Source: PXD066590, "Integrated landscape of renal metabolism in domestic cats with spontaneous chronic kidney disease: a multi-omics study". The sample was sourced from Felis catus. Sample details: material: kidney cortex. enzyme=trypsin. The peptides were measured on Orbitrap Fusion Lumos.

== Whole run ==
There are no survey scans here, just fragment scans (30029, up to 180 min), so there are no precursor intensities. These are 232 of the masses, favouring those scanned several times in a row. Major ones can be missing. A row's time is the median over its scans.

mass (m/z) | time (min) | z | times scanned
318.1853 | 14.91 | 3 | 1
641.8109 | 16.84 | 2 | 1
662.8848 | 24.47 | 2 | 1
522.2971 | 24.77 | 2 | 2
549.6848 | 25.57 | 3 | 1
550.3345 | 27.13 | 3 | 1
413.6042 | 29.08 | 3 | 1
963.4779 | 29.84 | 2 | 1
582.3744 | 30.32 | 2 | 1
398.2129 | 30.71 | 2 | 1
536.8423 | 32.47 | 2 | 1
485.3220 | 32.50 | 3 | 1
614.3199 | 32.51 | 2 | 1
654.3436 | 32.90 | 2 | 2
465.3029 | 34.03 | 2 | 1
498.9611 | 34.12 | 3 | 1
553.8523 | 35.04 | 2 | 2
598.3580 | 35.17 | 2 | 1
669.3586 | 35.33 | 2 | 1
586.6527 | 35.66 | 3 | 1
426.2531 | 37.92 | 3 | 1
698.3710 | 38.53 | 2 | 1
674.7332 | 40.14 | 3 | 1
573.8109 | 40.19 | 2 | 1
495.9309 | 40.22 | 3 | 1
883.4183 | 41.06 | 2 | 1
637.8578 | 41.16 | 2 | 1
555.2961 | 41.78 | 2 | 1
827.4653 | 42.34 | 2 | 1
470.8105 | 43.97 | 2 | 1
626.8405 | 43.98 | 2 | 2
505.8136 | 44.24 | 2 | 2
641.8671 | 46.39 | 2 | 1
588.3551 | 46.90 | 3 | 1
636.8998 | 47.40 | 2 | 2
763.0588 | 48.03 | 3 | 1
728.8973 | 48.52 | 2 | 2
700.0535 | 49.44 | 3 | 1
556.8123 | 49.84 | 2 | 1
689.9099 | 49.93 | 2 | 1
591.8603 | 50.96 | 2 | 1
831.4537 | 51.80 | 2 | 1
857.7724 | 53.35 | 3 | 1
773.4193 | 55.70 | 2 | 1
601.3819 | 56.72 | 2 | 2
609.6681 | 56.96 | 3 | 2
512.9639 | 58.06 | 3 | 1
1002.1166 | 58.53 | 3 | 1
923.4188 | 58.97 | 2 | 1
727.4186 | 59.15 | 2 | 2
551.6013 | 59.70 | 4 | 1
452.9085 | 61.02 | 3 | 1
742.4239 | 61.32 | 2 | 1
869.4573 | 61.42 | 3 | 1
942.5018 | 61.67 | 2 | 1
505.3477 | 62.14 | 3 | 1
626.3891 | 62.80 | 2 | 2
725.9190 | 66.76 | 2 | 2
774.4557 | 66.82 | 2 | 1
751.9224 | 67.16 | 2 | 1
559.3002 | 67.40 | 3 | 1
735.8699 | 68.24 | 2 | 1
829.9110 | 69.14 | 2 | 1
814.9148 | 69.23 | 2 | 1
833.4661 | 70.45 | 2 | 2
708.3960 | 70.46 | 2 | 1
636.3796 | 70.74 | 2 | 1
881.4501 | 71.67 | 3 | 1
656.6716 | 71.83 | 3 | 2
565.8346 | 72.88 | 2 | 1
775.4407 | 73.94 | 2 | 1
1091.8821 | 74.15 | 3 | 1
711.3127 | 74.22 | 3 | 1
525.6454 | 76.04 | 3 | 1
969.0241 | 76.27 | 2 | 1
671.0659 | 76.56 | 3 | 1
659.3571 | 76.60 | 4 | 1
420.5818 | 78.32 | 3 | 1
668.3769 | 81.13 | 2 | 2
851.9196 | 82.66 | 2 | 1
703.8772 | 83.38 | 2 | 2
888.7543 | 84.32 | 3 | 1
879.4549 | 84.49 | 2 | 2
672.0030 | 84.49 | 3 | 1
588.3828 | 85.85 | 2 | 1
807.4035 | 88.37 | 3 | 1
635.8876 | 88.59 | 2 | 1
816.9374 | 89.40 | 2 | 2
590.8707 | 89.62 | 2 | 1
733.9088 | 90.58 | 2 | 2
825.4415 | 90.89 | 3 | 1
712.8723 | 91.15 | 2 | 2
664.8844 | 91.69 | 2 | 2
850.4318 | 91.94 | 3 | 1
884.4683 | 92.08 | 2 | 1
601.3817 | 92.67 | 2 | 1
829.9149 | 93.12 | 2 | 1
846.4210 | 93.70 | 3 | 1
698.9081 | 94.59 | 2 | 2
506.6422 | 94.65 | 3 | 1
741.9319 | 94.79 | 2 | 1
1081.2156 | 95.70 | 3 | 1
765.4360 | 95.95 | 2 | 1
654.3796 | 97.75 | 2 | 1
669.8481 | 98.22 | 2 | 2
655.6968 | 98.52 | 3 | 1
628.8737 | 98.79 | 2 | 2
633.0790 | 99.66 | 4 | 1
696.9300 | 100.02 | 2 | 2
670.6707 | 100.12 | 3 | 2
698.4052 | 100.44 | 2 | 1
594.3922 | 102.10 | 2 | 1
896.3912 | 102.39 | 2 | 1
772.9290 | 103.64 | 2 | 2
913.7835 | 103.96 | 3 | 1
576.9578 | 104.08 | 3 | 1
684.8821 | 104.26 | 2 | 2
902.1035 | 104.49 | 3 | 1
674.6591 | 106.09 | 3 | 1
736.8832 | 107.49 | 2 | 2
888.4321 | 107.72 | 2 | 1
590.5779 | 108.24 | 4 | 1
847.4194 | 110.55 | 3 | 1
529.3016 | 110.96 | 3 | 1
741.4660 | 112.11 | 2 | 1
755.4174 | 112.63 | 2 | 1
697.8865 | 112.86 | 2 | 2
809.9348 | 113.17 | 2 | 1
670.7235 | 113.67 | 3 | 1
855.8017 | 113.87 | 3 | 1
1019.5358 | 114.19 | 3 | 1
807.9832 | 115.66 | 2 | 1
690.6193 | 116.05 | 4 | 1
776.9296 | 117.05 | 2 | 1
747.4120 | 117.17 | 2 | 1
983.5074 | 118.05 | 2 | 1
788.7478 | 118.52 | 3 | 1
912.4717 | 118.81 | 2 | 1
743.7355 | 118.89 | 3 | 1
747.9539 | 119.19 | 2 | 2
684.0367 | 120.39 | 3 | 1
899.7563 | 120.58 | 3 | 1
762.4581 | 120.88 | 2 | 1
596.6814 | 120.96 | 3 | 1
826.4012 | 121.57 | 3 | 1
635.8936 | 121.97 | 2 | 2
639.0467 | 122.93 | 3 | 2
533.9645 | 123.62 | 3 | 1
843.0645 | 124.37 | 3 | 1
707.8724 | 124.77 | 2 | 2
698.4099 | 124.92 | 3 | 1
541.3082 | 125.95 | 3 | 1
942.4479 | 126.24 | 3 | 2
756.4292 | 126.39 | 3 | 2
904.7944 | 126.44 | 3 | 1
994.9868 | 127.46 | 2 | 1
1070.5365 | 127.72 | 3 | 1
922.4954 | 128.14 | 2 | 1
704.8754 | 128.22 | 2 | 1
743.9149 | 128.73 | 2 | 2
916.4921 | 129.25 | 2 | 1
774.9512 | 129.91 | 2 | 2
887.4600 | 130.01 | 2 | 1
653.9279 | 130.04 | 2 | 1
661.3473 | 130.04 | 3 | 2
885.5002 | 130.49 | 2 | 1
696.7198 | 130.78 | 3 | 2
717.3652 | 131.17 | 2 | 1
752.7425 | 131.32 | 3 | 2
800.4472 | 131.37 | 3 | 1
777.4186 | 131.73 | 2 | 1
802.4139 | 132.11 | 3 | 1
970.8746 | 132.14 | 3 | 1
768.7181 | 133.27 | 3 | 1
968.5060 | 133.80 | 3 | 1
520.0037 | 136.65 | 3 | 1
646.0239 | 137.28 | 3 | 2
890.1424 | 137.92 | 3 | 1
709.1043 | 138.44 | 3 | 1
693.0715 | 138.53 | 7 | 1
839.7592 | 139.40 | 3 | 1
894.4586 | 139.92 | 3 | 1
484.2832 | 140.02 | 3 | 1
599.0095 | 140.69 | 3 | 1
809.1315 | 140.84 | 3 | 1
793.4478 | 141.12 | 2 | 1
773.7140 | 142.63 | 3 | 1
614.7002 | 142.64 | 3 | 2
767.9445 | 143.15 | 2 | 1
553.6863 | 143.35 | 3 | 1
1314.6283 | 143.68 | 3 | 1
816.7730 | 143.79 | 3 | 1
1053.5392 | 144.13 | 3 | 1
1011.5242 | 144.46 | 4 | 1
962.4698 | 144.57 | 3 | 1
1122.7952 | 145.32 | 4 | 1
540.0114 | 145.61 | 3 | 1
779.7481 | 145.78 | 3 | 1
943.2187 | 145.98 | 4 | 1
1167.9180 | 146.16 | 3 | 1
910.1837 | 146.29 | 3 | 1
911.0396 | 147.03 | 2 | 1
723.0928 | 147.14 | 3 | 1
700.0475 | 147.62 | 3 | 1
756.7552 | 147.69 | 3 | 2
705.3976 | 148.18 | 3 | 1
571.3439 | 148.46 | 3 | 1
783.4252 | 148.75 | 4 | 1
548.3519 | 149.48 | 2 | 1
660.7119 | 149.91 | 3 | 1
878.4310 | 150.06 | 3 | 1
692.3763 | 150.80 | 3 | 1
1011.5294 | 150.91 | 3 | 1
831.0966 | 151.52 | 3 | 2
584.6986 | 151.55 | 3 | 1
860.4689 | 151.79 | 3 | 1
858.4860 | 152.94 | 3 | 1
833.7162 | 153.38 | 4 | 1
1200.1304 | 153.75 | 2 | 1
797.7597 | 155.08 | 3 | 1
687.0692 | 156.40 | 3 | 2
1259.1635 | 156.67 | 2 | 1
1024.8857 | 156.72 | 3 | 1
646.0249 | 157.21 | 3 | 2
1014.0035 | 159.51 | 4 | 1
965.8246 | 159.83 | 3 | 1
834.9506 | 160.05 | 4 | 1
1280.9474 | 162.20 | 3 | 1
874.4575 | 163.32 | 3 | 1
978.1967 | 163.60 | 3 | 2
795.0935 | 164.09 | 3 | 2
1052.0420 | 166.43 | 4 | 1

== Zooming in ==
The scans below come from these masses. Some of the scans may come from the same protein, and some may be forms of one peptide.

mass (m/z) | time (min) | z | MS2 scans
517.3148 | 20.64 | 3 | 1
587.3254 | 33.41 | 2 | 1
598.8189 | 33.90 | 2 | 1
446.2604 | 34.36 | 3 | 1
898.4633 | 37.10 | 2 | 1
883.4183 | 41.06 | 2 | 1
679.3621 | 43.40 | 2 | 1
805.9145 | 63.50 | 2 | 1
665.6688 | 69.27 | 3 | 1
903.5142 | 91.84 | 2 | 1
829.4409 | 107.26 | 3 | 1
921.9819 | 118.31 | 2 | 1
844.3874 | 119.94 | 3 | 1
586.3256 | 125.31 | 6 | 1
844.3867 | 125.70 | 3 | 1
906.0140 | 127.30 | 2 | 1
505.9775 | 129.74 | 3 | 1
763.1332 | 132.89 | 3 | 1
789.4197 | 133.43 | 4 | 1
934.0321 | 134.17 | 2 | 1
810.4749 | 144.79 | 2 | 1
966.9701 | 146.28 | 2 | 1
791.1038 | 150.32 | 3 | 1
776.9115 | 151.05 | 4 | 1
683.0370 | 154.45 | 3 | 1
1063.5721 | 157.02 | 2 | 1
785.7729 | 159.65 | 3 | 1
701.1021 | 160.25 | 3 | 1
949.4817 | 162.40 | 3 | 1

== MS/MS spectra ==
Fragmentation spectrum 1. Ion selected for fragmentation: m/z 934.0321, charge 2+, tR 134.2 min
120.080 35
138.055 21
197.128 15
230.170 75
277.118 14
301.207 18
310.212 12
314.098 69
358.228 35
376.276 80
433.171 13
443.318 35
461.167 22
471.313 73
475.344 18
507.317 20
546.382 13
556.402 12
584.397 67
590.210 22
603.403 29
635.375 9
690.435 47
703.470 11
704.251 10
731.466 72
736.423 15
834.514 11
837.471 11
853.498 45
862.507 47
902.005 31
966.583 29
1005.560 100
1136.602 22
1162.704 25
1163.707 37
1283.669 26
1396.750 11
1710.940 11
Fragment matches: 120.080 [imm(F)], 230.170 [whole tag], 301.207 [b1], 358.228 [b2], 376.276 [y1], 443.318 [a3], 471.313 [b3], 507.317 [y2], 556.402 [a4], 584.397 [b4], 635.375 [y3], 703.470 [a5], 731.466 [b5], 736.423 [y4], 834.514 [a6], 837.471 [y5], 862.507 [b6], 1005.560 [y7], 1136.602 [y8], 1283.669 [y9], 1396.750 [y10]
Call: [TMT6plex]-AGIIFMPATTQMK[TMT6plex]
How sure: 99%
Protein: medium-chain acyl-CoA ligase (ACSM1, A0ABI7Z394)

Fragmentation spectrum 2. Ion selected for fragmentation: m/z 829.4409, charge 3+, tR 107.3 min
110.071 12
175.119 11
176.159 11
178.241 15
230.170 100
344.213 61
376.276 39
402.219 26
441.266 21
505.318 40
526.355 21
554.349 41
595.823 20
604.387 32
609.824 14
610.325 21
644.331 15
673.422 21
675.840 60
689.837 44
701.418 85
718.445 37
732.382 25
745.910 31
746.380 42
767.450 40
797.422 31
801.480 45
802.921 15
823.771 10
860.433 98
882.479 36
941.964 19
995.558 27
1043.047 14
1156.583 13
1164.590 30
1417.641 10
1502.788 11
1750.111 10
Fragment matches: 230.170 [whole tag], 376.276 [y1], 402.219 [b2], 505.318 [y2], 604.387 [y3], 609.824 [b7^2], 689.837 [b8^2], 746.380 [b9^2], 767.450 [y4], 802.921 [b10^2], 823.771 [precursor-NH3^3], 860.433 [b11^2], 882.479 [y5], 941.964 [b12^2], 995.558 [y6], 1043.047 [y13^2]
Call: [TMT6plex]-GDNK[TMT6plex]ESEC[Carbamidomethyl]IIDYVEK[TMT6plex]
How sure: 99%
Protein: 10-formyltetrahydrofolate dehydrogenase (ALDH1L1, A0ABI7XFW3)

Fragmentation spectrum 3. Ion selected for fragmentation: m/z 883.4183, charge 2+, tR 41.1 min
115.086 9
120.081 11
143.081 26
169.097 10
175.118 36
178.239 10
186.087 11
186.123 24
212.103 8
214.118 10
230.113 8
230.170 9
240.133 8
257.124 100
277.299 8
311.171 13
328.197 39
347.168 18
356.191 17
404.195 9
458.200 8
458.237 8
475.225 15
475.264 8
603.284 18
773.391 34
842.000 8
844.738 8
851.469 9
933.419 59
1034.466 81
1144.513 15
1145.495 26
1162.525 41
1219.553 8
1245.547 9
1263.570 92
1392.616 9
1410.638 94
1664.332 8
Fragment matches: 115.086 [a2], 120.081 [imm(F)], 143.081 [b2], 175.118 [y1], 186.087 [AN internal], 186.123 [NV-CO internal], 212.103 [TQ-H2O internal], 214.118 [NV internal], 230.113 [TQ internal], 257.124 [b3], 328.197 [a4], 347.168 [y3], 356.191 [b4], 458.200 [y4-NH3], 475.225 [y4], 603.284 [y5], 773.391 [y7], 933.419 [y8], 1034.466 [y9], 1144.513 [y10-H2O], 1145.495 [y10-NH3], 1162.525 [y10], 1263.570 [y11], 1410.638 [y12]
Call: AANVFTQTC[Carbamidomethyl]GLQQGDR
How sure: 99%
Protein: medium-chain acyl-CoA ligase (ACSM1, A0ABI7Z394)

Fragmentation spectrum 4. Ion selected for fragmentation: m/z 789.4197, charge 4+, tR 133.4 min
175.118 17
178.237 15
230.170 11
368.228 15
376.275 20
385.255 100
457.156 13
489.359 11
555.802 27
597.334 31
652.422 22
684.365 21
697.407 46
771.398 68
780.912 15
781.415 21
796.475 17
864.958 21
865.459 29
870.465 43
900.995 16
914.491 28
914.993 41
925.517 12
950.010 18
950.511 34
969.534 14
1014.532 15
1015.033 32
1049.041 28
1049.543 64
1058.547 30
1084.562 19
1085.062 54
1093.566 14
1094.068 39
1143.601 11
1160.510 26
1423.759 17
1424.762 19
Fragment matches: 175.118 [y1], 230.170 [whole tag], 368.228 [y3-NH3], 385.255 [y3], 597.334 [y5], 684.365 [y6], 697.407 [b5], 771.398 [y7], 780.912 [b13^2], 781.415 [b13^2 13C], 796.475 [b6], 864.958 [b15^2], 865.459 [b15^2 13C], 870.465 [y8], 914.491 [b16^2], 914.993 [b16^2 13C], 925.517 [b7], 950.010 [b17^2], 950.511 [b17^2 13C], 969.534 [y9], 1014.532 [b18^2], 1015.033 [b18^2 13C], 1049.041 [b19-H2O^2], 1049.543 [b19-NH3^2], 1058.547 [y21^2], 1084.562 [b20-H2O^2], 1085.062 [b20-NH3^2], 1093.566 [b20^2], 1423.759 [b12], 1424.762 [b12 13C]
Call: [TMT6plex]-IGPAEVENALAEHPAVAESAVVSSPDPIR
How sure: 99%
Protein: medium-chain acyl-CoA ligase (ACSM1, A0ABI7Z394)

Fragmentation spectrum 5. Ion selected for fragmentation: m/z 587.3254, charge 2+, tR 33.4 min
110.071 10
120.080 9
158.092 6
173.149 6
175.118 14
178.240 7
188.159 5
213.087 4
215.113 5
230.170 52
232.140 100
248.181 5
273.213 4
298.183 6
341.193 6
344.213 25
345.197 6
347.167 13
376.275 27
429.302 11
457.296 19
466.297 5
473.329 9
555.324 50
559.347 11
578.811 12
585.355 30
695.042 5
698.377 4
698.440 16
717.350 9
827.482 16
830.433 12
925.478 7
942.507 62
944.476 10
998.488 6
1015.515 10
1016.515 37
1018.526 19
Fragment matches: 158.092 [y1-NH3], 175.118 [y1], 215.113 [y2-NH3], 230.170 [whole tag], 232.140 [y2], 344.213 [b1], 347.167 [y3], 429.302 [a2], 457.296 [b2], 578.811 [precursor-NH3^2], 585.355 [b3], 698.440 [b4], 717.350 [y6], 827.482 [b5], 830.433 [y7], 925.478 [b6-NH3], 942.507 [b6]
Call: [TMT6plex]-NIQLEDGR
How sure: 99%
Protein: 10-formyltetrahydrofolate dehydrogenase (ALDH1L1, A0ABI7XFW3)

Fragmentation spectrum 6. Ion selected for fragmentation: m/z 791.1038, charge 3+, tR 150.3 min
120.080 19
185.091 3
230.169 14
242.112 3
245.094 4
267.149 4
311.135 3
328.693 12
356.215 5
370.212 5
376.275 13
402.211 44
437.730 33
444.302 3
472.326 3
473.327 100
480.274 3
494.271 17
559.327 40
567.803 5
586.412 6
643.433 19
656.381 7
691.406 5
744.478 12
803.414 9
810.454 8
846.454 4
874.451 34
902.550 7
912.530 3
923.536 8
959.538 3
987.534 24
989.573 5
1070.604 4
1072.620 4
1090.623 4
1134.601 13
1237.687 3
Fragment matches: 120.080 [imm(F)], 230.169 [whole tag], 245.094 [PM[Oxidation] internal], 376.275 [y1], 444.302 [b2], 473.327 [y2], 559.327 [b3], 586.412 [y3], 643.433 [y4], 656.381 [b4], 744.478 [y5], 803.414 [b5], 810.454 [b6-CH4SO], 846.454 [a6], 874.451 [b6], 902.550 [y7], 923.536 [b7-CH4SO], 959.538 [a7], 987.534 [b7], 989.573 [y8], 1070.604 [b8-CH4SO], 1072.620 [y9-H2O], 1090.623 [y9], 1134.601 [b8], 1237.687 [y10]
Call: [TMT6plex]-TLDPM[Oxidation]AIFFTSGTTGLPK[TMT6plex]
How sure: 99%
Protein: medium-chain acyl-CoA ligase (ACSM1, A0ABI7Z394)

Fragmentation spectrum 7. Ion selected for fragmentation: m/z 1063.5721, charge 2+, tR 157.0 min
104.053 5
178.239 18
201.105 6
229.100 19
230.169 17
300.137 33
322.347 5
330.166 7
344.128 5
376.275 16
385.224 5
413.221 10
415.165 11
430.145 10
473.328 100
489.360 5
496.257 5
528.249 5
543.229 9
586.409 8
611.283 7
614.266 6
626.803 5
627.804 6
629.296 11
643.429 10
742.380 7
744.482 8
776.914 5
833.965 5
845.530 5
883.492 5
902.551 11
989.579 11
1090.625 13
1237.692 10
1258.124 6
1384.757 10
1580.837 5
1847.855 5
Compared with scan 6, this peptide measures about 245.16 Da lighter. Recurring here: that scan's y2, y3, y4, y5, y7, y8, y9 and y10. Shifted by that mass: that scan's b6 to 629.296, b7 to 742.380.
Fragment matches: 104.053 [imm(M)], 201.105 [PM-CO internal], 229.100 [PM internal], 230.169 [whole tag], 300.137 [PMA internal], 330.166 [b3], 344.128 [DPM internal], 376.275 [y1], 413.221 [PMAI internal], 415.165 [DPMA internal], 473.328 [y2], 586.409 [y3], 611.283 [b6-H2O], 629.296 [b6], 643.429 [y4], 742.380 [b7], 744.482 [y5], 845.530 [y6], 902.551 [y7], 989.579 [y8], 1090.625 [y9], 1237.692 [y10], 1384.757 [y11]
Call: TLDPMAIFFTSGTTGLPK[TMT6plex]
How sure: 99%
Protein: medium-chain acyl-CoA ligase (ACSM1, A0ABI7Z394)

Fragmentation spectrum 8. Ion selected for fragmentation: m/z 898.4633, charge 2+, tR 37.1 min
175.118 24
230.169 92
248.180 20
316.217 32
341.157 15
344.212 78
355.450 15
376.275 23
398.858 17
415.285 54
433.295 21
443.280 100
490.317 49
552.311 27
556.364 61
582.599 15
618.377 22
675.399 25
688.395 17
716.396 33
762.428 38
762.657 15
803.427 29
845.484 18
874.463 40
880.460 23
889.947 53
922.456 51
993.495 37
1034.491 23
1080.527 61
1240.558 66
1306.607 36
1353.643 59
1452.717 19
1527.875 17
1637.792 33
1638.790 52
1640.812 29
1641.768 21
Fragment matches: 230.169 [whole tag], 316.217 [a1], 344.212 [b1], 376.275 [y1], 415.285 [a2], 433.295 [y2], 443.280 [b2], 490.317 [y3], 556.364 [b3], 618.377 [y4], 675.399 [y5], 688.395 [a4], 716.396 [b4], 762.428 [y6], 803.427 [b5], 874.463 [b6], 889.947 [precursor-NH3^2], 922.456 [y7], 993.495 [y8], 1034.491 [b7], 1080.527 [y9], 1240.558 [y10], 1306.607 [b10], 1353.643 [y11], 1452.717 [y12]
Call: [TMT6plex]-NVLC[Carbamidomethyl]SAC[Carbamidomethyl]SGQGGK[TMT6plex]
How sure: 99%
Protein: DnaJ heat shock protein family (Hsp40) member A2 (DNAJA2, A0ABI7W6J3)

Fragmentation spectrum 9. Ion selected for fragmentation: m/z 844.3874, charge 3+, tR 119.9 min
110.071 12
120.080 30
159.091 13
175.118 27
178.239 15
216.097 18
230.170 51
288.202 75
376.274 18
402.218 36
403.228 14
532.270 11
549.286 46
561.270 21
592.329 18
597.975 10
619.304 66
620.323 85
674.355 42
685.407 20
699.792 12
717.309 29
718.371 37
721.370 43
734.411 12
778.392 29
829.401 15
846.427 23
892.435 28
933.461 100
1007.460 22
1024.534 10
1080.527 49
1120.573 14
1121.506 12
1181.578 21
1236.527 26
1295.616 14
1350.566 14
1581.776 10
Fragment matches: 120.080 [imm(F)], 175.118 [y1], 216.097 [NT internal], 230.170 [whole tag], 288.202 [y2], 402.218 [b2], 403.228 [y3], 532.270 [y4], 549.286 [b3], 592.329 [a4], 619.304 [y5], 620.323 [b4], 718.371 [y6], 721.370 [b5], 778.392 [b6], 829.401 [y7-NH3], 846.427 [y7], 892.435 [b7], 933.461 [y8], 1007.460 [b8], 1080.527 [y9], 1121.506 [b9], 1181.578 [y10], 1236.527 [b10], 1295.616 [y11], 1350.566 [b11]
Call: [TMT6plex]-GDFATGNN[Deamidated]NDNTFSQVSEDLR
How sure: 95%
Protein: Fibrinogen alpha chain (FGA, A0ABI7Z0H7)

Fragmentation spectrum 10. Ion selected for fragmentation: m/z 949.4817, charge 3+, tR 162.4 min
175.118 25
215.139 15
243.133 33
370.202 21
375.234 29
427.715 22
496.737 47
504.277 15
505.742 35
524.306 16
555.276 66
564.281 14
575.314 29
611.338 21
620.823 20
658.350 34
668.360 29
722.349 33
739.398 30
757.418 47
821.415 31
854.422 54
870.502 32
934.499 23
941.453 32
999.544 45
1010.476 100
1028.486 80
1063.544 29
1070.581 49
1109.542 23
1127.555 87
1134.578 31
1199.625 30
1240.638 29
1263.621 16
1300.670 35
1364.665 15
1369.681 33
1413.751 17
Fragment matches: 175.118 [y1], 215.139 [LT internal], 243.133 [LE internal], 375.234 [y3], 504.277 [y4], 524.306 [b2], 575.314 [y5], 611.338 [b3], 658.350 [y6-CH4SO], 668.360 [b4], 722.349 [y6], 739.398 [b5], 757.418 [y7-CH4SO], 821.415 [y7], 854.422 [b6], 870.502 [y8-CH4SO], 934.499 [y8], 941.453 [b7], 999.544 [y9-CH4SO], 1010.476 [b8-H2O], 1028.486 [b8], 1063.544 [y9], 1070.581 [y10-CH4SO], 1109.542 [b9-H2O], 1127.555 [b9], 1134.578 [y10], 1199.625 [y11-CH4SO], 1240.638 [b10], 1263.621 [y11], 1300.670 [y12-CH4SO], 1364.665 [y12], 1369.681 [b11], 1413.751 [y13-CH4SO]
Call: [TMT6plex]-FFSGADSSVLELTEAELVM[Oxidation]AETVR
How sure: 99%
Protein: 10-formyltetrahydrofolate dehydrogenase (ALDH1L1, A0ABI7XFW3)

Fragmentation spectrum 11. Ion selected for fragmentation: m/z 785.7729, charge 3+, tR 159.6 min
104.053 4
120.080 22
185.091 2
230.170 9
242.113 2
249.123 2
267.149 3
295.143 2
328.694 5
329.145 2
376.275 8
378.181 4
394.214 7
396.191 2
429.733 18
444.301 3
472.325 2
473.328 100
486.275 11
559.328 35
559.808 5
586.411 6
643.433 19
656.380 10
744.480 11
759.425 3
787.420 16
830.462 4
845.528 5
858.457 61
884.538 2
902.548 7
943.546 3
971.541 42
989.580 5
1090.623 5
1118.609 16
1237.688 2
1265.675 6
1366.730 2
Against scan 7, the neutral mass is about 229.17 Da heavier. Shared peaks include scan 7's y3, y4, y5, y6, y7, y8, y9 and y10. Moved by the same mass: that scan's b3 to 559.328, b6 to 858.457, b7 to 971.541.
Fragment matches: 104.053 [imm(M)], 120.080 [imm(F)], 230.170 [whole tag], 249.123 [FT internal], 267.149 [FF-CO internal], 295.143 [FF internal], 376.275 [y1], 378.181 [FFT-H2O internal], 396.191 [FFT internal], 444.301 [b2], 473.328 [y2], 559.328 [b3], 586.411 [y3], 643.433 [y4], 656.380 [b4], 744.480 [y5], 759.425 [a5], 787.420 [b5], 830.462 [a6], 845.528 [y6], 858.457 [b6], 884.538 [y7-H2O], 902.548 [y7], 943.546 [a7], 971.541 [b7], 989.580 [y8], 1090.623 [y9], 1118.609 [b8], 1237.688 [y10], 1265.675 [b9], 1366.730 [b10]
Call: [TMT6plex]-TLDPMAIFFTSGTTGLPK[TMT6plex]
How sure: 99%
Protein: medium-chain acyl-CoA ligase (ACSM1, A0ABI7Z394)

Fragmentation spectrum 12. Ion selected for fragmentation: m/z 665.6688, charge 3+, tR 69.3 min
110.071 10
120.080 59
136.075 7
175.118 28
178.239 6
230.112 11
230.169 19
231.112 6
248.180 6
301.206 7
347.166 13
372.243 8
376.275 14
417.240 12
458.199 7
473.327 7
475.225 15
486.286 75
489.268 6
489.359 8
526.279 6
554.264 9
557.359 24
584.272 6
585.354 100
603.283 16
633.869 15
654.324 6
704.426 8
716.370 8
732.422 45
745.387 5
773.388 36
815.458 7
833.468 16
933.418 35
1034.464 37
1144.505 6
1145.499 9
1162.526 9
Compared with scan 3, this peptide measures about 229.16 Da heavier. The peaks in common include that scan's y1, y3, y4, y5, y7, y8, y9 and y10. Moved by the same mass: that scan's b2 to 372.243, b3 to 486.286, b4 to 585.354.
Fragment matches: 120.080 [imm(F)], 175.118 [y1], 230.112 [TQ internal], 230.169 [whole tag], 301.206 [b1], 347.166 [y3], 372.243 [b2], 458.199 [y4-NH3], 475.225 [y4], 486.286 [b3], 557.359 [a4], 585.354 [b4], 603.283 [y5], 704.426 [a5], 716.370 [y6], 732.422 [b5], 773.388 [y7], 815.458 [b6-H2O], 833.468 [b6], 933.418 [y8], 1034.464 [y9], 1144.505 [y10-H2O], 1145.499 [y10-NH3], 1162.526 [y10]
Call: [TMT6plex]-AANVFTQTC[Carbamidomethyl]GLQQGDR
How sure: 99%
Protein: medium-chain acyl-CoA ligase (ACSM1, A0ABI7Z394)

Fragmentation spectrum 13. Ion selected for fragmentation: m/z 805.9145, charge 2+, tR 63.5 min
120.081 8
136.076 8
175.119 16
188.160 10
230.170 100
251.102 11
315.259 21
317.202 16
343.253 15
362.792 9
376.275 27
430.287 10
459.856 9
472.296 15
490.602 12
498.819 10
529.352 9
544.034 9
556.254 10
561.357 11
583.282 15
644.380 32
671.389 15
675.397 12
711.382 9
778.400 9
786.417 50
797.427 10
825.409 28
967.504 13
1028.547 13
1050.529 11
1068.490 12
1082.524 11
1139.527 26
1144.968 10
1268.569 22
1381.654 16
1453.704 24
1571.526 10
Fragment matches: 136.076 [imm(Y)], 175.119 [y1], 230.170 [whole tag], 315.259 [a1], 343.253 [b1], 472.296 [b2], 583.282 [y5], 671.389 [b4], 786.417 [b5], 825.409 [y7], 1028.547 [b7], 1068.490 [y9], 1139.527 [y10], 1268.569 [y11]
Call: [TMT6plex]-IEAQDIEASSYR
How sure: 99%
Protein: Complement C5 (C5, A0ABI7X0N2)
Probable co-eluting peptide: [TMT6plex]-SLVDYENANK[TMT6plex] [z=2] - 376.275 [y1], 430.287 [b2], 529.352 [b3], 561.357 [y3], 644.380 [b4], 675.397 [y4], 967.504 [y6], 1050.529 [b7], 1082.524 [y7]

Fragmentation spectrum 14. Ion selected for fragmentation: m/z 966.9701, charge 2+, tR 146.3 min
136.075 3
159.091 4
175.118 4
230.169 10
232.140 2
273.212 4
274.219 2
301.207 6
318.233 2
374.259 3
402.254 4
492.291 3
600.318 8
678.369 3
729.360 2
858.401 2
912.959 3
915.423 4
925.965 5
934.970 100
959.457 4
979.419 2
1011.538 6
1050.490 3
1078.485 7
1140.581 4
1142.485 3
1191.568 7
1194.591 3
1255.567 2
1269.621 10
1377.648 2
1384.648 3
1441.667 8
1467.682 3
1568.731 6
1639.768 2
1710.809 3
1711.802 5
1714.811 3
Fragment matches: 136.075 [imm(Y)], 159.091 [imm(W)], 175.118 [y1], 230.169 [whole tag], 232.140 [y2], 273.212 [a1], 301.207 [b1], 374.259 [a2], 402.254 [b2], 492.291 [y4], 600.318 [b4-CH4SO], 678.369 [y5], 729.360 [b5-CH4SO], 858.401 [b6-CH4SO], 915.423 [b7-CH4SO], 934.970 [precursor-CH4SO^2], 979.419 [b7], 1011.538 [y8], 1078.485 [b8-CH4SO], 1140.581 [y9], 1142.485 [b8], 1191.568 [b9-CH4SO], 1255.567 [b9], 1269.621 [y10], 1377.648 [b10-CH4SO], 1384.648 [y11], 1467.682 [y12-CH4SO], 1568.731 [y13-CH4SO]
Call: [TMT6plex]-ATM[Oxidation]DEEGYIWFLGR
How sure: 99%
Protein: medium-chain acyl-CoA ligase (ACSM1, A0ABI7Z394)

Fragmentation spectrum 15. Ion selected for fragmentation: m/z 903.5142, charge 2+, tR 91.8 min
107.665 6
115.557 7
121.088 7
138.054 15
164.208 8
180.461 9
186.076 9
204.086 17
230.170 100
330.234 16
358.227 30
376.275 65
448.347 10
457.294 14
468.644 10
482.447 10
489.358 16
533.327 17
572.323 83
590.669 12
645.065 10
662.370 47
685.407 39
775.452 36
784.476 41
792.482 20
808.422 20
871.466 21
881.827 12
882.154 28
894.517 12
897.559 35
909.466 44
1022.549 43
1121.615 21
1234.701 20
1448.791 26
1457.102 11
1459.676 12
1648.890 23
Fragment matches: 230.170 [whole tag], 330.234 [a1], 358.227 [b1], 376.275 [y1], 457.294 [b2], 572.323 [b3], 685.407 [b4], 784.476 [b5], 808.422 [y5], 897.559 [b6], 909.466 [y6], 1022.549 [y7], 1121.615 [y8], 1234.701 [y9], 1448.791 [y11]
Call: [TMT6plex]-QVDIVITC[Carbamidomethyl]TGNK[TMT6plex]
How sure: 99%
Protein: S-adenosyl-L-homocysteine hydrolase NAD binding domain-containing protein (AHCYL2, A0ABI7WU73)

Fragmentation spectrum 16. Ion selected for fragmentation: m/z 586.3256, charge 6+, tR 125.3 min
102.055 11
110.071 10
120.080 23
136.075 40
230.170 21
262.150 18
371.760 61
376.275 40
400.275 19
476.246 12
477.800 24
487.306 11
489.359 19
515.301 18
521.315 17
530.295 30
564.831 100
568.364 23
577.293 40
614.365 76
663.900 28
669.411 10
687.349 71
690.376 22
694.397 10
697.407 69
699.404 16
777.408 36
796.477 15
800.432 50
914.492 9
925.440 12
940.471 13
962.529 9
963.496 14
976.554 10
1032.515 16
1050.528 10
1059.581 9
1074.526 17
Fragment matches: 102.055 [imm(E)], 110.071 [imm(H)], 230.170 [whole tag], 371.760 [y4^2], 376.275 [y1], 400.275 [b2], 477.800 [y6^2], 521.315 [y7^2], 564.831 [y8^2], 568.364 [b4], 614.365 [y9^2], 663.900 [y10^2], 669.411 [a5], 697.407 [b5], 796.477 [b6], 914.492 [b16^2], 976.554 [y17^2]
Call: [TMT6plex]-IGPAEVENALAEHPAVAESAVVSSPDPIRK[TMT6plex] via the M+1 peak
How sure: 90%
Protein: medium-chain acyl-CoA ligase (ACSM1, A0ABI7Z394)

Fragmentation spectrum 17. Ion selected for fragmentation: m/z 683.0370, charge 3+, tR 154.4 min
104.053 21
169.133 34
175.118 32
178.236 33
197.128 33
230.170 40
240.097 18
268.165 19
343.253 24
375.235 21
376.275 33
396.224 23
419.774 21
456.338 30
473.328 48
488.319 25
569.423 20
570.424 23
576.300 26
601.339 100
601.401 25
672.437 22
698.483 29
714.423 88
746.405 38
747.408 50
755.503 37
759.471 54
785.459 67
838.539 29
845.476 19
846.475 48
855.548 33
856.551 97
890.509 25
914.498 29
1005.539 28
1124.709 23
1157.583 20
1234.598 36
Fragment matches: 104.053 [imm(M)], 175.118 [y1], 230.170 [whole tag], 375.235 [y3], 488.319 [y4], 601.339 [b3], 601.401 [y5], 672.437 [y6], 714.423 [b4], 759.471 [y7], 785.459 [b5], 890.509 [y8], 914.498 [b6], 1005.539 [y9], 1157.583 [b8]
Call: [TMT6plex]-EIEIAEQDMSALISLR
How sure: 98%
Protein: a variant or close relative of S-adenosyl-L-homocysteine hydrolase NAD binding domain-containing protein (AHCYL2, A0ABI7WU73)

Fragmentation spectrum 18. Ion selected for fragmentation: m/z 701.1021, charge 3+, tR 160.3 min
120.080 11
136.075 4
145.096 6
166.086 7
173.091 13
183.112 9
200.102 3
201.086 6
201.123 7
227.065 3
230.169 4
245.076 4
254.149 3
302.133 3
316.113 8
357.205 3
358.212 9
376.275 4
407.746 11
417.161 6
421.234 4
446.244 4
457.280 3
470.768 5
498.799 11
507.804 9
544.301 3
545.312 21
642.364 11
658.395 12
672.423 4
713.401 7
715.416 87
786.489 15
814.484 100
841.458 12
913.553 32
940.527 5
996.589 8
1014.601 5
Fragment matches: no assignments
Call: no confident match

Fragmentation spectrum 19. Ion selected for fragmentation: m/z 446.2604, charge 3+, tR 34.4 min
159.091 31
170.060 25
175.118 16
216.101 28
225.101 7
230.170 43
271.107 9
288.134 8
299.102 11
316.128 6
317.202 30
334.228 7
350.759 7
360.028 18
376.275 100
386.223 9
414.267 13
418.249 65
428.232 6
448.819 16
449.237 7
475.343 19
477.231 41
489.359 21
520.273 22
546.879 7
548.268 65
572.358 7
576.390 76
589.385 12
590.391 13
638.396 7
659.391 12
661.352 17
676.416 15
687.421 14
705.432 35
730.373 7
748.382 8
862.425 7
Fragment matches: 230.170 [whole tag], 317.202 [b1], 376.275 [y1], 449.237 [a2], 475.343 [y2], 477.231 [b2], 520.273 [a3], 548.268 [b3], 572.358 [y3-NH3], 589.385 [y3], 659.391 [y4-NH3], 661.352 [b4], 676.416 [y4], 730.373 [b5-H2O], 748.382 [b5], 862.425 [b6]
Call: [TMT6plex]-SC[Carbamidomethyl]ALSNVK[TMT6plex]
How sure: 99%
Protein: 10-formyltetrahydrofolate dehydrogenase (ALDH1L1, A0ABI7XFW3)

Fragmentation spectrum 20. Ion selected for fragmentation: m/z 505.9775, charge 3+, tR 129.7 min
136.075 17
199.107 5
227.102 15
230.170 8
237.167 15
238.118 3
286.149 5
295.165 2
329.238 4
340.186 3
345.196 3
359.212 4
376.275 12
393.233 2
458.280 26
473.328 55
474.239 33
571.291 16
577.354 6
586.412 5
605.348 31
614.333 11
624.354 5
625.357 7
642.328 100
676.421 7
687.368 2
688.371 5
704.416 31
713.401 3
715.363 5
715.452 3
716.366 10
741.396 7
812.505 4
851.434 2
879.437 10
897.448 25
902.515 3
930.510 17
Fragment matches: 230.170 [whole tag], 237.167 [y2^2], 329.238 [b1], 340.186 [PEL internal], 376.275 [y1], 458.280 [b2], 473.328 [y2], 577.354 [a3], 586.412 [y3], 605.348 [b3], 676.421 [a4], 704.416 [b4], 715.452 [y4], 812.505 [y5], 902.515 [a6], 930.510 [b6]
Call: [TMT6plex]-VEFVPELPK[TMT6plex]
How sure: 99%
Protein: medium-chain acyl-CoA ligase (ACSM1, A0ABI7Z394)

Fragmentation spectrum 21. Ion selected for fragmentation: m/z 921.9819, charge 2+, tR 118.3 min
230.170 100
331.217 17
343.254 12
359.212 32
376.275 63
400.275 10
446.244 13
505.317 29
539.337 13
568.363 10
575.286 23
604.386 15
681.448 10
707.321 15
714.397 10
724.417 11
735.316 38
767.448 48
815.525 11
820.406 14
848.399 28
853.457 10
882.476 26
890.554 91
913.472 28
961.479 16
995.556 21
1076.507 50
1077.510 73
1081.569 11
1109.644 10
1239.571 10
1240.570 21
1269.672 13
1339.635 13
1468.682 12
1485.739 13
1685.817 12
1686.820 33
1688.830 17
Compared with scan 2, the neutral mass is about 643.35 Da lighter. The peaks in common include that scan's y1, y2, y3, y4, y5 and y6.
Fragment matches: 230.170 [whole tag], 331.217 [a1], 359.212 [b1], 376.275 [y1], 446.244 [b2], 505.317 [y2], 575.286 [b3], 604.386 [y3], 707.321 [a4], 735.316 [b4], 767.448 [y4], 820.406 [a5], 848.399 [b5], 882.476 [y5], 913.472 [precursor-NH3^2], 961.479 [b6], 995.556 [y6], 1076.507 [b7], 1239.571 [b8]
Call: [TMT6plex]-ESEC[Carbamidomethyl]IIDYVEK[TMT6plex]
How sure: 99%
Protein: 10-formyltetrahydrofolate dehydrogenase (ALDH1L1, A0ABI7XFW3)

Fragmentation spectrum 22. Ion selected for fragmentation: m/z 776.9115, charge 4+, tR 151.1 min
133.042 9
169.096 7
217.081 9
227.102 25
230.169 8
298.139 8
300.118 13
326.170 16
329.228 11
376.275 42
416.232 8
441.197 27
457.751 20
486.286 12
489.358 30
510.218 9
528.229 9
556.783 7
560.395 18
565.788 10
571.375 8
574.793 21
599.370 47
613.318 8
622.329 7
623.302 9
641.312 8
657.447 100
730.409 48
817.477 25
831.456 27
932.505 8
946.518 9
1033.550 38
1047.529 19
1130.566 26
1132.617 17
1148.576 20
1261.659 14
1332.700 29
Fragment matches: 133.042 [imm(C(cam))], 169.096 [AP internal], 217.081 [TD internal], 227.102 [PE internal], 230.169 [whole tag], 298.139 [APE internal], 326.170 [PEV internal], 329.228 [y4^2], 376.275 [y1], 441.197 [PEVD internal], 486.286 [b3], 489.358 [y2], 528.229 [PEVDS internal], 560.395 [y3], 571.375 [a4], 599.370 [b4], 641.312 [PEVDSL internal], 657.447 [y4], 730.409 [b5], 817.477 [y5], 831.456 [b6], 932.505 [b7], 946.518 [y6], 1033.550 [y7], 1047.529 [b8], 1130.566 [b9-H2O], 1132.617 [y8], 1148.576 [b9], 1261.659 [b10], 1332.700 [b11]
Call: [TMT6plex]-AQGIMTTDTLAPEVDSLVSEC[Carbamidomethyl]PALK[TMT6plex]
How sure: 99%
Protein: medium-chain acyl-CoA ligase (ACSM1, A0ABI7Z394)

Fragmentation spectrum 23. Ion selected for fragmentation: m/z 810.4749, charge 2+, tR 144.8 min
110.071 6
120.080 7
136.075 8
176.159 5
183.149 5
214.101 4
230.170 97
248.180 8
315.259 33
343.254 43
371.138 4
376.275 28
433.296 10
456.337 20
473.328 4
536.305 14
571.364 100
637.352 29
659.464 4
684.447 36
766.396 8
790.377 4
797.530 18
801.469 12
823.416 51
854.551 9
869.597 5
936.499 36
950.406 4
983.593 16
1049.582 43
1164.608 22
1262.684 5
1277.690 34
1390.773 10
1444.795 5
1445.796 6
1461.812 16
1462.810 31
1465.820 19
Fragment matches: 230.170 [whole tag], 315.259 [a1], 343.254 [b1], 376.275 [y1], 456.337 [b2], 536.305 [y2], 571.364 [b3], 637.352 [y3], 684.447 [b4], 766.396 [y4], 797.530 [b5], 801.469 [precursor-H2O^2], 823.416 [y5], 854.551 [b6], 936.499 [y6], 983.593 [b7], 1049.582 [y7], 1164.608 [y8], 1277.690 [y9]
Call: [TMT6plex]-ILDILGETC[Carbamidomethyl]K[TMT6plex]
How sure: 99%
Protein: Scaffold attachment factor B (SAFB, A0ABI7ZQH9)

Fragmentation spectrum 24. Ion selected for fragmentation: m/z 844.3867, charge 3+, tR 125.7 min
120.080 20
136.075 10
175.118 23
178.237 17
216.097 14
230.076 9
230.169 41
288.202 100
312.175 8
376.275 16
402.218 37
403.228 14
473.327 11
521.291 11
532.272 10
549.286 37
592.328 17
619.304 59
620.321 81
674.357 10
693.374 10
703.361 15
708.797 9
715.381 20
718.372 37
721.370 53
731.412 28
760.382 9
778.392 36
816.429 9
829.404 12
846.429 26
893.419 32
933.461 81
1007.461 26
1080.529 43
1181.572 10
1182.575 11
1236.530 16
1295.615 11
The same precursor as scan 9, but 6 min later. A modification may sit on another residue here, which would move the fragments between the two sites. Shared peaks include that scan's y4, y5, y6, y7, y8, y9, y10 and y11.
Fragment matches: 120.080 [imm(F)], 175.118 [y1], 216.097 [NT internal], 230.076 [N[Deamidated]N internal], 230.169 [whole tag], 288.202 [y2], 402.218 [b2], 403.228 [y3], 521.291 [a3], 532.272 [y4], 549.286 [b3], 592.328 [a4], 619.304 [y5], 620.321 [b4], 693.374 [a5], 703.361 [b5-H2O], 718.372 [y6], 721.370 [b5], 760.382 [b6-H2O], 778.392 [b6], 829.404 [y7-NH3], 846.429 [y7], 893.419 [b7], 933.461 [y8], 1007.461 [b8], 1080.529 [y9], 1181.572 [y10], 1182.575 [y10 13C], 1236.530 [b10], 1295.615 [y11]
Call: [TMT6plex]-GDFATGN[Deamidated]NNDNTFSQVSEDLR
How sure: 95%
Also possible: [TMT6plex]-GDFATGNN[Deamidated]NDNTFSQVSEDLR - 5%
Protein: Fibrinogen alpha chain (FGA, A0ABI7Z0H7)

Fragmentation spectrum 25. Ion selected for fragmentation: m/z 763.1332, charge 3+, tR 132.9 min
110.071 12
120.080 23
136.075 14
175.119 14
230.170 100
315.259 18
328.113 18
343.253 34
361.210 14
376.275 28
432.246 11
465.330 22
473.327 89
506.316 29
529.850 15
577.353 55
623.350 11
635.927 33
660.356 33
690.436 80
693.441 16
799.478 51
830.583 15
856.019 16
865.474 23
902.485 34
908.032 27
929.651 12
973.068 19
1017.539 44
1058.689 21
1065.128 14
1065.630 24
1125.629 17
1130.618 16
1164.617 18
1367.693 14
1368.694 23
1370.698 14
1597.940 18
Fragment matches: 136.075 [imm(Y)], 230.170 [whole tag], 315.259 [a1], 328.113 [PDD internal], 343.253 [b1], 376.275 [y1], 465.330 [y4^2], 473.327 [y2], 506.316 [b2], 529.850 [y5^2], 577.353 [b3], 635.927 [y7^2], 690.436 [b4], 693.441 [y8^2], 799.478 [y10^2], 830.583 [y3], 856.019 [y11^2], 908.032 [b12^2], 929.651 [y4], 973.068 [y13^2], 1017.539 [b7], 1058.689 [y5], 1130.618 [b8], 1597.940 [y10]
Call: [TMT6plex]-IYALPDDLVEVK[TMT6plex]PK[TMT6plex]
How sure: 99%
Protein: Plastin 1 (PLS1, A0ABI7YV17)

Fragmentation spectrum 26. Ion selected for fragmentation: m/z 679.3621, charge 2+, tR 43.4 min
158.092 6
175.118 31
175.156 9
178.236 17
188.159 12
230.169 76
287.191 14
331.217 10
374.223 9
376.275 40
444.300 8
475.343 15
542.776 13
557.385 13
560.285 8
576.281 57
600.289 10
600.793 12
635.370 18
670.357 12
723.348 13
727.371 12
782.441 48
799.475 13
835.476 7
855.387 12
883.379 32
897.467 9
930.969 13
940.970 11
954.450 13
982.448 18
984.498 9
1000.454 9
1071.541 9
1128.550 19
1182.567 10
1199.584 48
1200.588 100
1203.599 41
Fragment matches: 230.169 [whole tag], 287.191 [b1], 374.223 [b2], 376.275 [y1], 475.343 [y2], 576.281 [b4], 635.370 [y3], 670.357 [precursor-H2O^2], 723.348 [b5], 782.441 [y4], 855.387 [a6], 883.379 [b6], 897.467 [y5], 954.450 [a7], 982.448 [b7], 984.498 [y6], 1071.541 [y7]
Call: [TMT6plex]-GSSDFC[Carbamidomethyl]VK[TMT6plex]
How sure: 99%
Protein: S-adenosyl-L-homocysteine hydrolase NAD binding domain-containing protein (AHCYL2, A0ABI7WU73)

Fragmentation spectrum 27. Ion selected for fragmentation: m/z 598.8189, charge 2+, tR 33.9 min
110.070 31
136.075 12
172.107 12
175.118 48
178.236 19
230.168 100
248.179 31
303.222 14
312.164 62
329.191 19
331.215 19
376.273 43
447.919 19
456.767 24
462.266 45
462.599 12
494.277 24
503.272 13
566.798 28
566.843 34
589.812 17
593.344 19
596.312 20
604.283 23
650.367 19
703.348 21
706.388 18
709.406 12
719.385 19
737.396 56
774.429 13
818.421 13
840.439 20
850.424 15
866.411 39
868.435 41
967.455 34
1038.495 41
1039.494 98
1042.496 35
Fragment matches: 136.075 [imm(Y)], 175.118 [y1], 230.168 [whole tag], 303.222 [a1], 312.164 [y3-NH3], 329.191 [y3], 331.215 [b1], 494.277 [b2], 589.812 [precursor-H2O^2], 593.344 [b3], 604.283 [y6], 650.367 [b4], 703.348 [y7], 709.406 [a5], 719.385 [b5-H2O], 737.396 [b5], 840.439 [a6], 850.424 [b6-H2O], 866.411 [y8], 868.435 [b6]
Call: [TMT6plex]-TYVGSMPGR
How sure: 99%
Protein: Lon protease homolog 2, peroxisomal (LONP2, A0ABI7W5S6)

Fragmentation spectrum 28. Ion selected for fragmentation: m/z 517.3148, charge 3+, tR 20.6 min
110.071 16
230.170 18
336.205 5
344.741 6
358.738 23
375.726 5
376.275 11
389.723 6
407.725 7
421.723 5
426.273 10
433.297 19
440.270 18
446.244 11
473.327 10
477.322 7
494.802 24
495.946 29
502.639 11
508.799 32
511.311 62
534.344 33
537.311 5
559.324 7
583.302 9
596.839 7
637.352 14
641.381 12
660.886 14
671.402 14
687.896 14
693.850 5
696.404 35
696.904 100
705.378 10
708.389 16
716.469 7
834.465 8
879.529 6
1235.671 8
Fragment matches: 110.071 [imm(H)], 230.170 [whole tag], 336.205 [y4^2], 358.738 [b2^2], 376.275 [y1], 433.297 [y2], 440.270 [b3^2], 508.799 [b4^2], 511.311 [precursor-H2O^3], 534.344 [y3], 559.324 [b5^2], 671.402 [y4], 716.469 [b2], 834.465 [y5], 879.529 [b3]
Call: [TMT6plex]-K[TMT6plex]EYHTGK[TMT6plex]
How sure: 99%
Protein: Fibrinogen alpha chain (FGA, A0ABI7Z0H7)

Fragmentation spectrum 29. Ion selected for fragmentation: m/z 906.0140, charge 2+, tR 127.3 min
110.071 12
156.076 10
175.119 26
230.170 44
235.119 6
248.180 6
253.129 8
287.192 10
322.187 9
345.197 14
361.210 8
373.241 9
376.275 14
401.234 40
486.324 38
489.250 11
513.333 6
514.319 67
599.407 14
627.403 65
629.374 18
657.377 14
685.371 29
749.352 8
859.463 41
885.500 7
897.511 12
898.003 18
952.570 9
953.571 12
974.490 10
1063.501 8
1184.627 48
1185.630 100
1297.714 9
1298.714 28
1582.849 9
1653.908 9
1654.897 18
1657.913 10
Fragment matches: 175.119 [y1], 230.170 [whole tag], 287.192 [b1], 373.241 [a2], 401.234 [b2], 486.324 [a3], 514.319 [b3], 599.407 [a4], 627.403 [b4], 629.374 [y6], 859.463 [y8], 952.570 [b7], 974.490 [y9], 1184.627 [y11], 1297.714 [y12]
Call: [TMT6plex]-GNILPIN[Deamidated]TEGNIGIR
How sure: 99%
Protein: medium-chain acyl-CoA ligase (ACSM1, A0ABI7Z394)

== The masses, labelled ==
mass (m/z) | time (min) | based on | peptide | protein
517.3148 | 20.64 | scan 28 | [TMT6plex]-K[TMT6plex]EYHTGK[TMT6plex] | FGA
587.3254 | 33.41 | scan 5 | [TMT6plex]-NIQLEDGR | ALDH1L1
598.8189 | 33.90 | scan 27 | [TMT6plex]-TYVGSMPGR | LONP2
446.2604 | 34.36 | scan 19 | [TMT6plex]-SC[Carbamidomethyl]ALSNVK[TMT6plex] | ALDH1L1
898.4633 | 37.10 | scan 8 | [TMT6plex]-NVLC[Carbamidomethyl]SAC[Carbamidomethyl]SGQGGK[TMT6plex] | DNAJA2
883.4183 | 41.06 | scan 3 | AANVFTQTC[Carbamidomethyl]GLQQGDR | ACSM1
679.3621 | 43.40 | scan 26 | [TMT6plex]-GSSDFC[Carbamidomethyl]VK[TMT6plex] | AHCYL2
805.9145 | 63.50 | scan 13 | [TMT6plex]-IEAQDIEASSYR | Complement C5 (A0ABI7X0N2)
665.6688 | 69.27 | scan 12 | [TMT6plex]-AANVFTQTC[Carbamidomethyl]GLQQGDR | ACSM1
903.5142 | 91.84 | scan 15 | [TMT6plex]-QVDIVITC[Carbamidomethyl]TGNK[TMT6plex] | AHCYL2
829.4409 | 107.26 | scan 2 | [TMT6plex]-GDNK[TMT6plex]ESEC[Carbamidomethyl]IIDYVEK[TMT6plex] | ALDH1L1
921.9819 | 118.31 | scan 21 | [TMT6plex]-ESEC[Carbamidomethyl]IIDYVEK[TMT6plex] | ALDH1L1
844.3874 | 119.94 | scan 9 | [TMT6plex]-GDFATGNN[Deamidated]NDNTFSQVSEDLR | FGA
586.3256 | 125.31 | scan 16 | [TMT6plex]-IGPAEVENALAEHPAVAESAVVSSPDPIRK[TMT6plex] via the M+1 peak | ACSM1
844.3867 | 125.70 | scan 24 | [TMT6plex]-GDFATGN[Deamidated]NNDNTFSQVSEDLR (site uncertain) | FGA
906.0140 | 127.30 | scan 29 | [TMT6plex]-GNILPIN[Deamidated]TEGNIGIR | ACSM1
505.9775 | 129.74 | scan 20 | [TMT6plex]-VEFVPELPK[TMT6plex] | ACSM1
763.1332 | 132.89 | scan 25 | [TMT6plex]-IYALPDDLVEVK[TMT6plex]PK[TMT6plex] | PLS1
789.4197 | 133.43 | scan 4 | [TMT6plex]-IGPAEVENALAEHPAVAESAVVSSPDPIR | ACSM1
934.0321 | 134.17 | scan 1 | [TMT6plex]-AGIIFMPATTQMK[TMT6plex] | ACSM1
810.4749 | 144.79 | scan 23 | [TMT6plex]-ILDILGETC[Carbamidomethyl]K[TMT6plex] | SAFB
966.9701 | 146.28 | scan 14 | [TMT6plex]-ATM[Oxidation]DEEGYIWFLGR | ACSM1
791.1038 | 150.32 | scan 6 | [TMT6plex]-TLDPM[Oxidation]AIFFTSGTTGLPK[TMT6plex] | ACSM1
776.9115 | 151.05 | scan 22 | [TMT6plex]-AQGIMTTDTLAPEVDSLVSEC[Carbamidomethyl]PALK[TMT6plex] | ACSM1
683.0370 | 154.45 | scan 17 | [TMT6plex]-EIEIAEQDMSALISLR | a variant or close relative of AHCYL2
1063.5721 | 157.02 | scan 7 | TLDPMAIFFTSGTTGLPK[TMT6plex] | ACSM1
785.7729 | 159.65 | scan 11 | [TMT6plex]-TLDPMAIFFTSGTTGLPK[TMT6plex] | ACSM1
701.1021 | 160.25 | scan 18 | unlabelled | -
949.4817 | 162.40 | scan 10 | [TMT6plex]-FFSGADSSVLELTEAELVM[Oxidation]AETVR | ALDH1L1

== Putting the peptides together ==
- Scans 1, 3, 4, 6, 7, 11, 12, 14, 16, 20, 22 and 29: 9 peptides of medium-chain acyl-CoA ligase (ACSM1, A0ABI7Z394). These scans cover residues 98-113, 134-146, 159-183, 217-234, 405-419, 454-467, 479-508 and 550-558 of its 577 residues.
- Scans 2, 5, 10, 19 and 21: 5 peptides of 10-formyltetrahydrofolate dehydrogenase (ALDH1L1, A0ABI7XFW3). These scans cover residues 291-298, 305-328, 397-411 and 661-668 of its 902 residues.
- Scans 9, 24 and 28: 2 peptides of Fibrinogen alpha chain (FGA, A0ABI7Z0H7). These scans cover residues 115-135 and 470-476 of its 901 residues.
- Scans 15, 17 and 26: 3 peptides of S-adenosyl-L-homocysteine hydrolase NAD binding domain-containing protein (AHCYL2, A0ABI7WU73) or of its close relatives.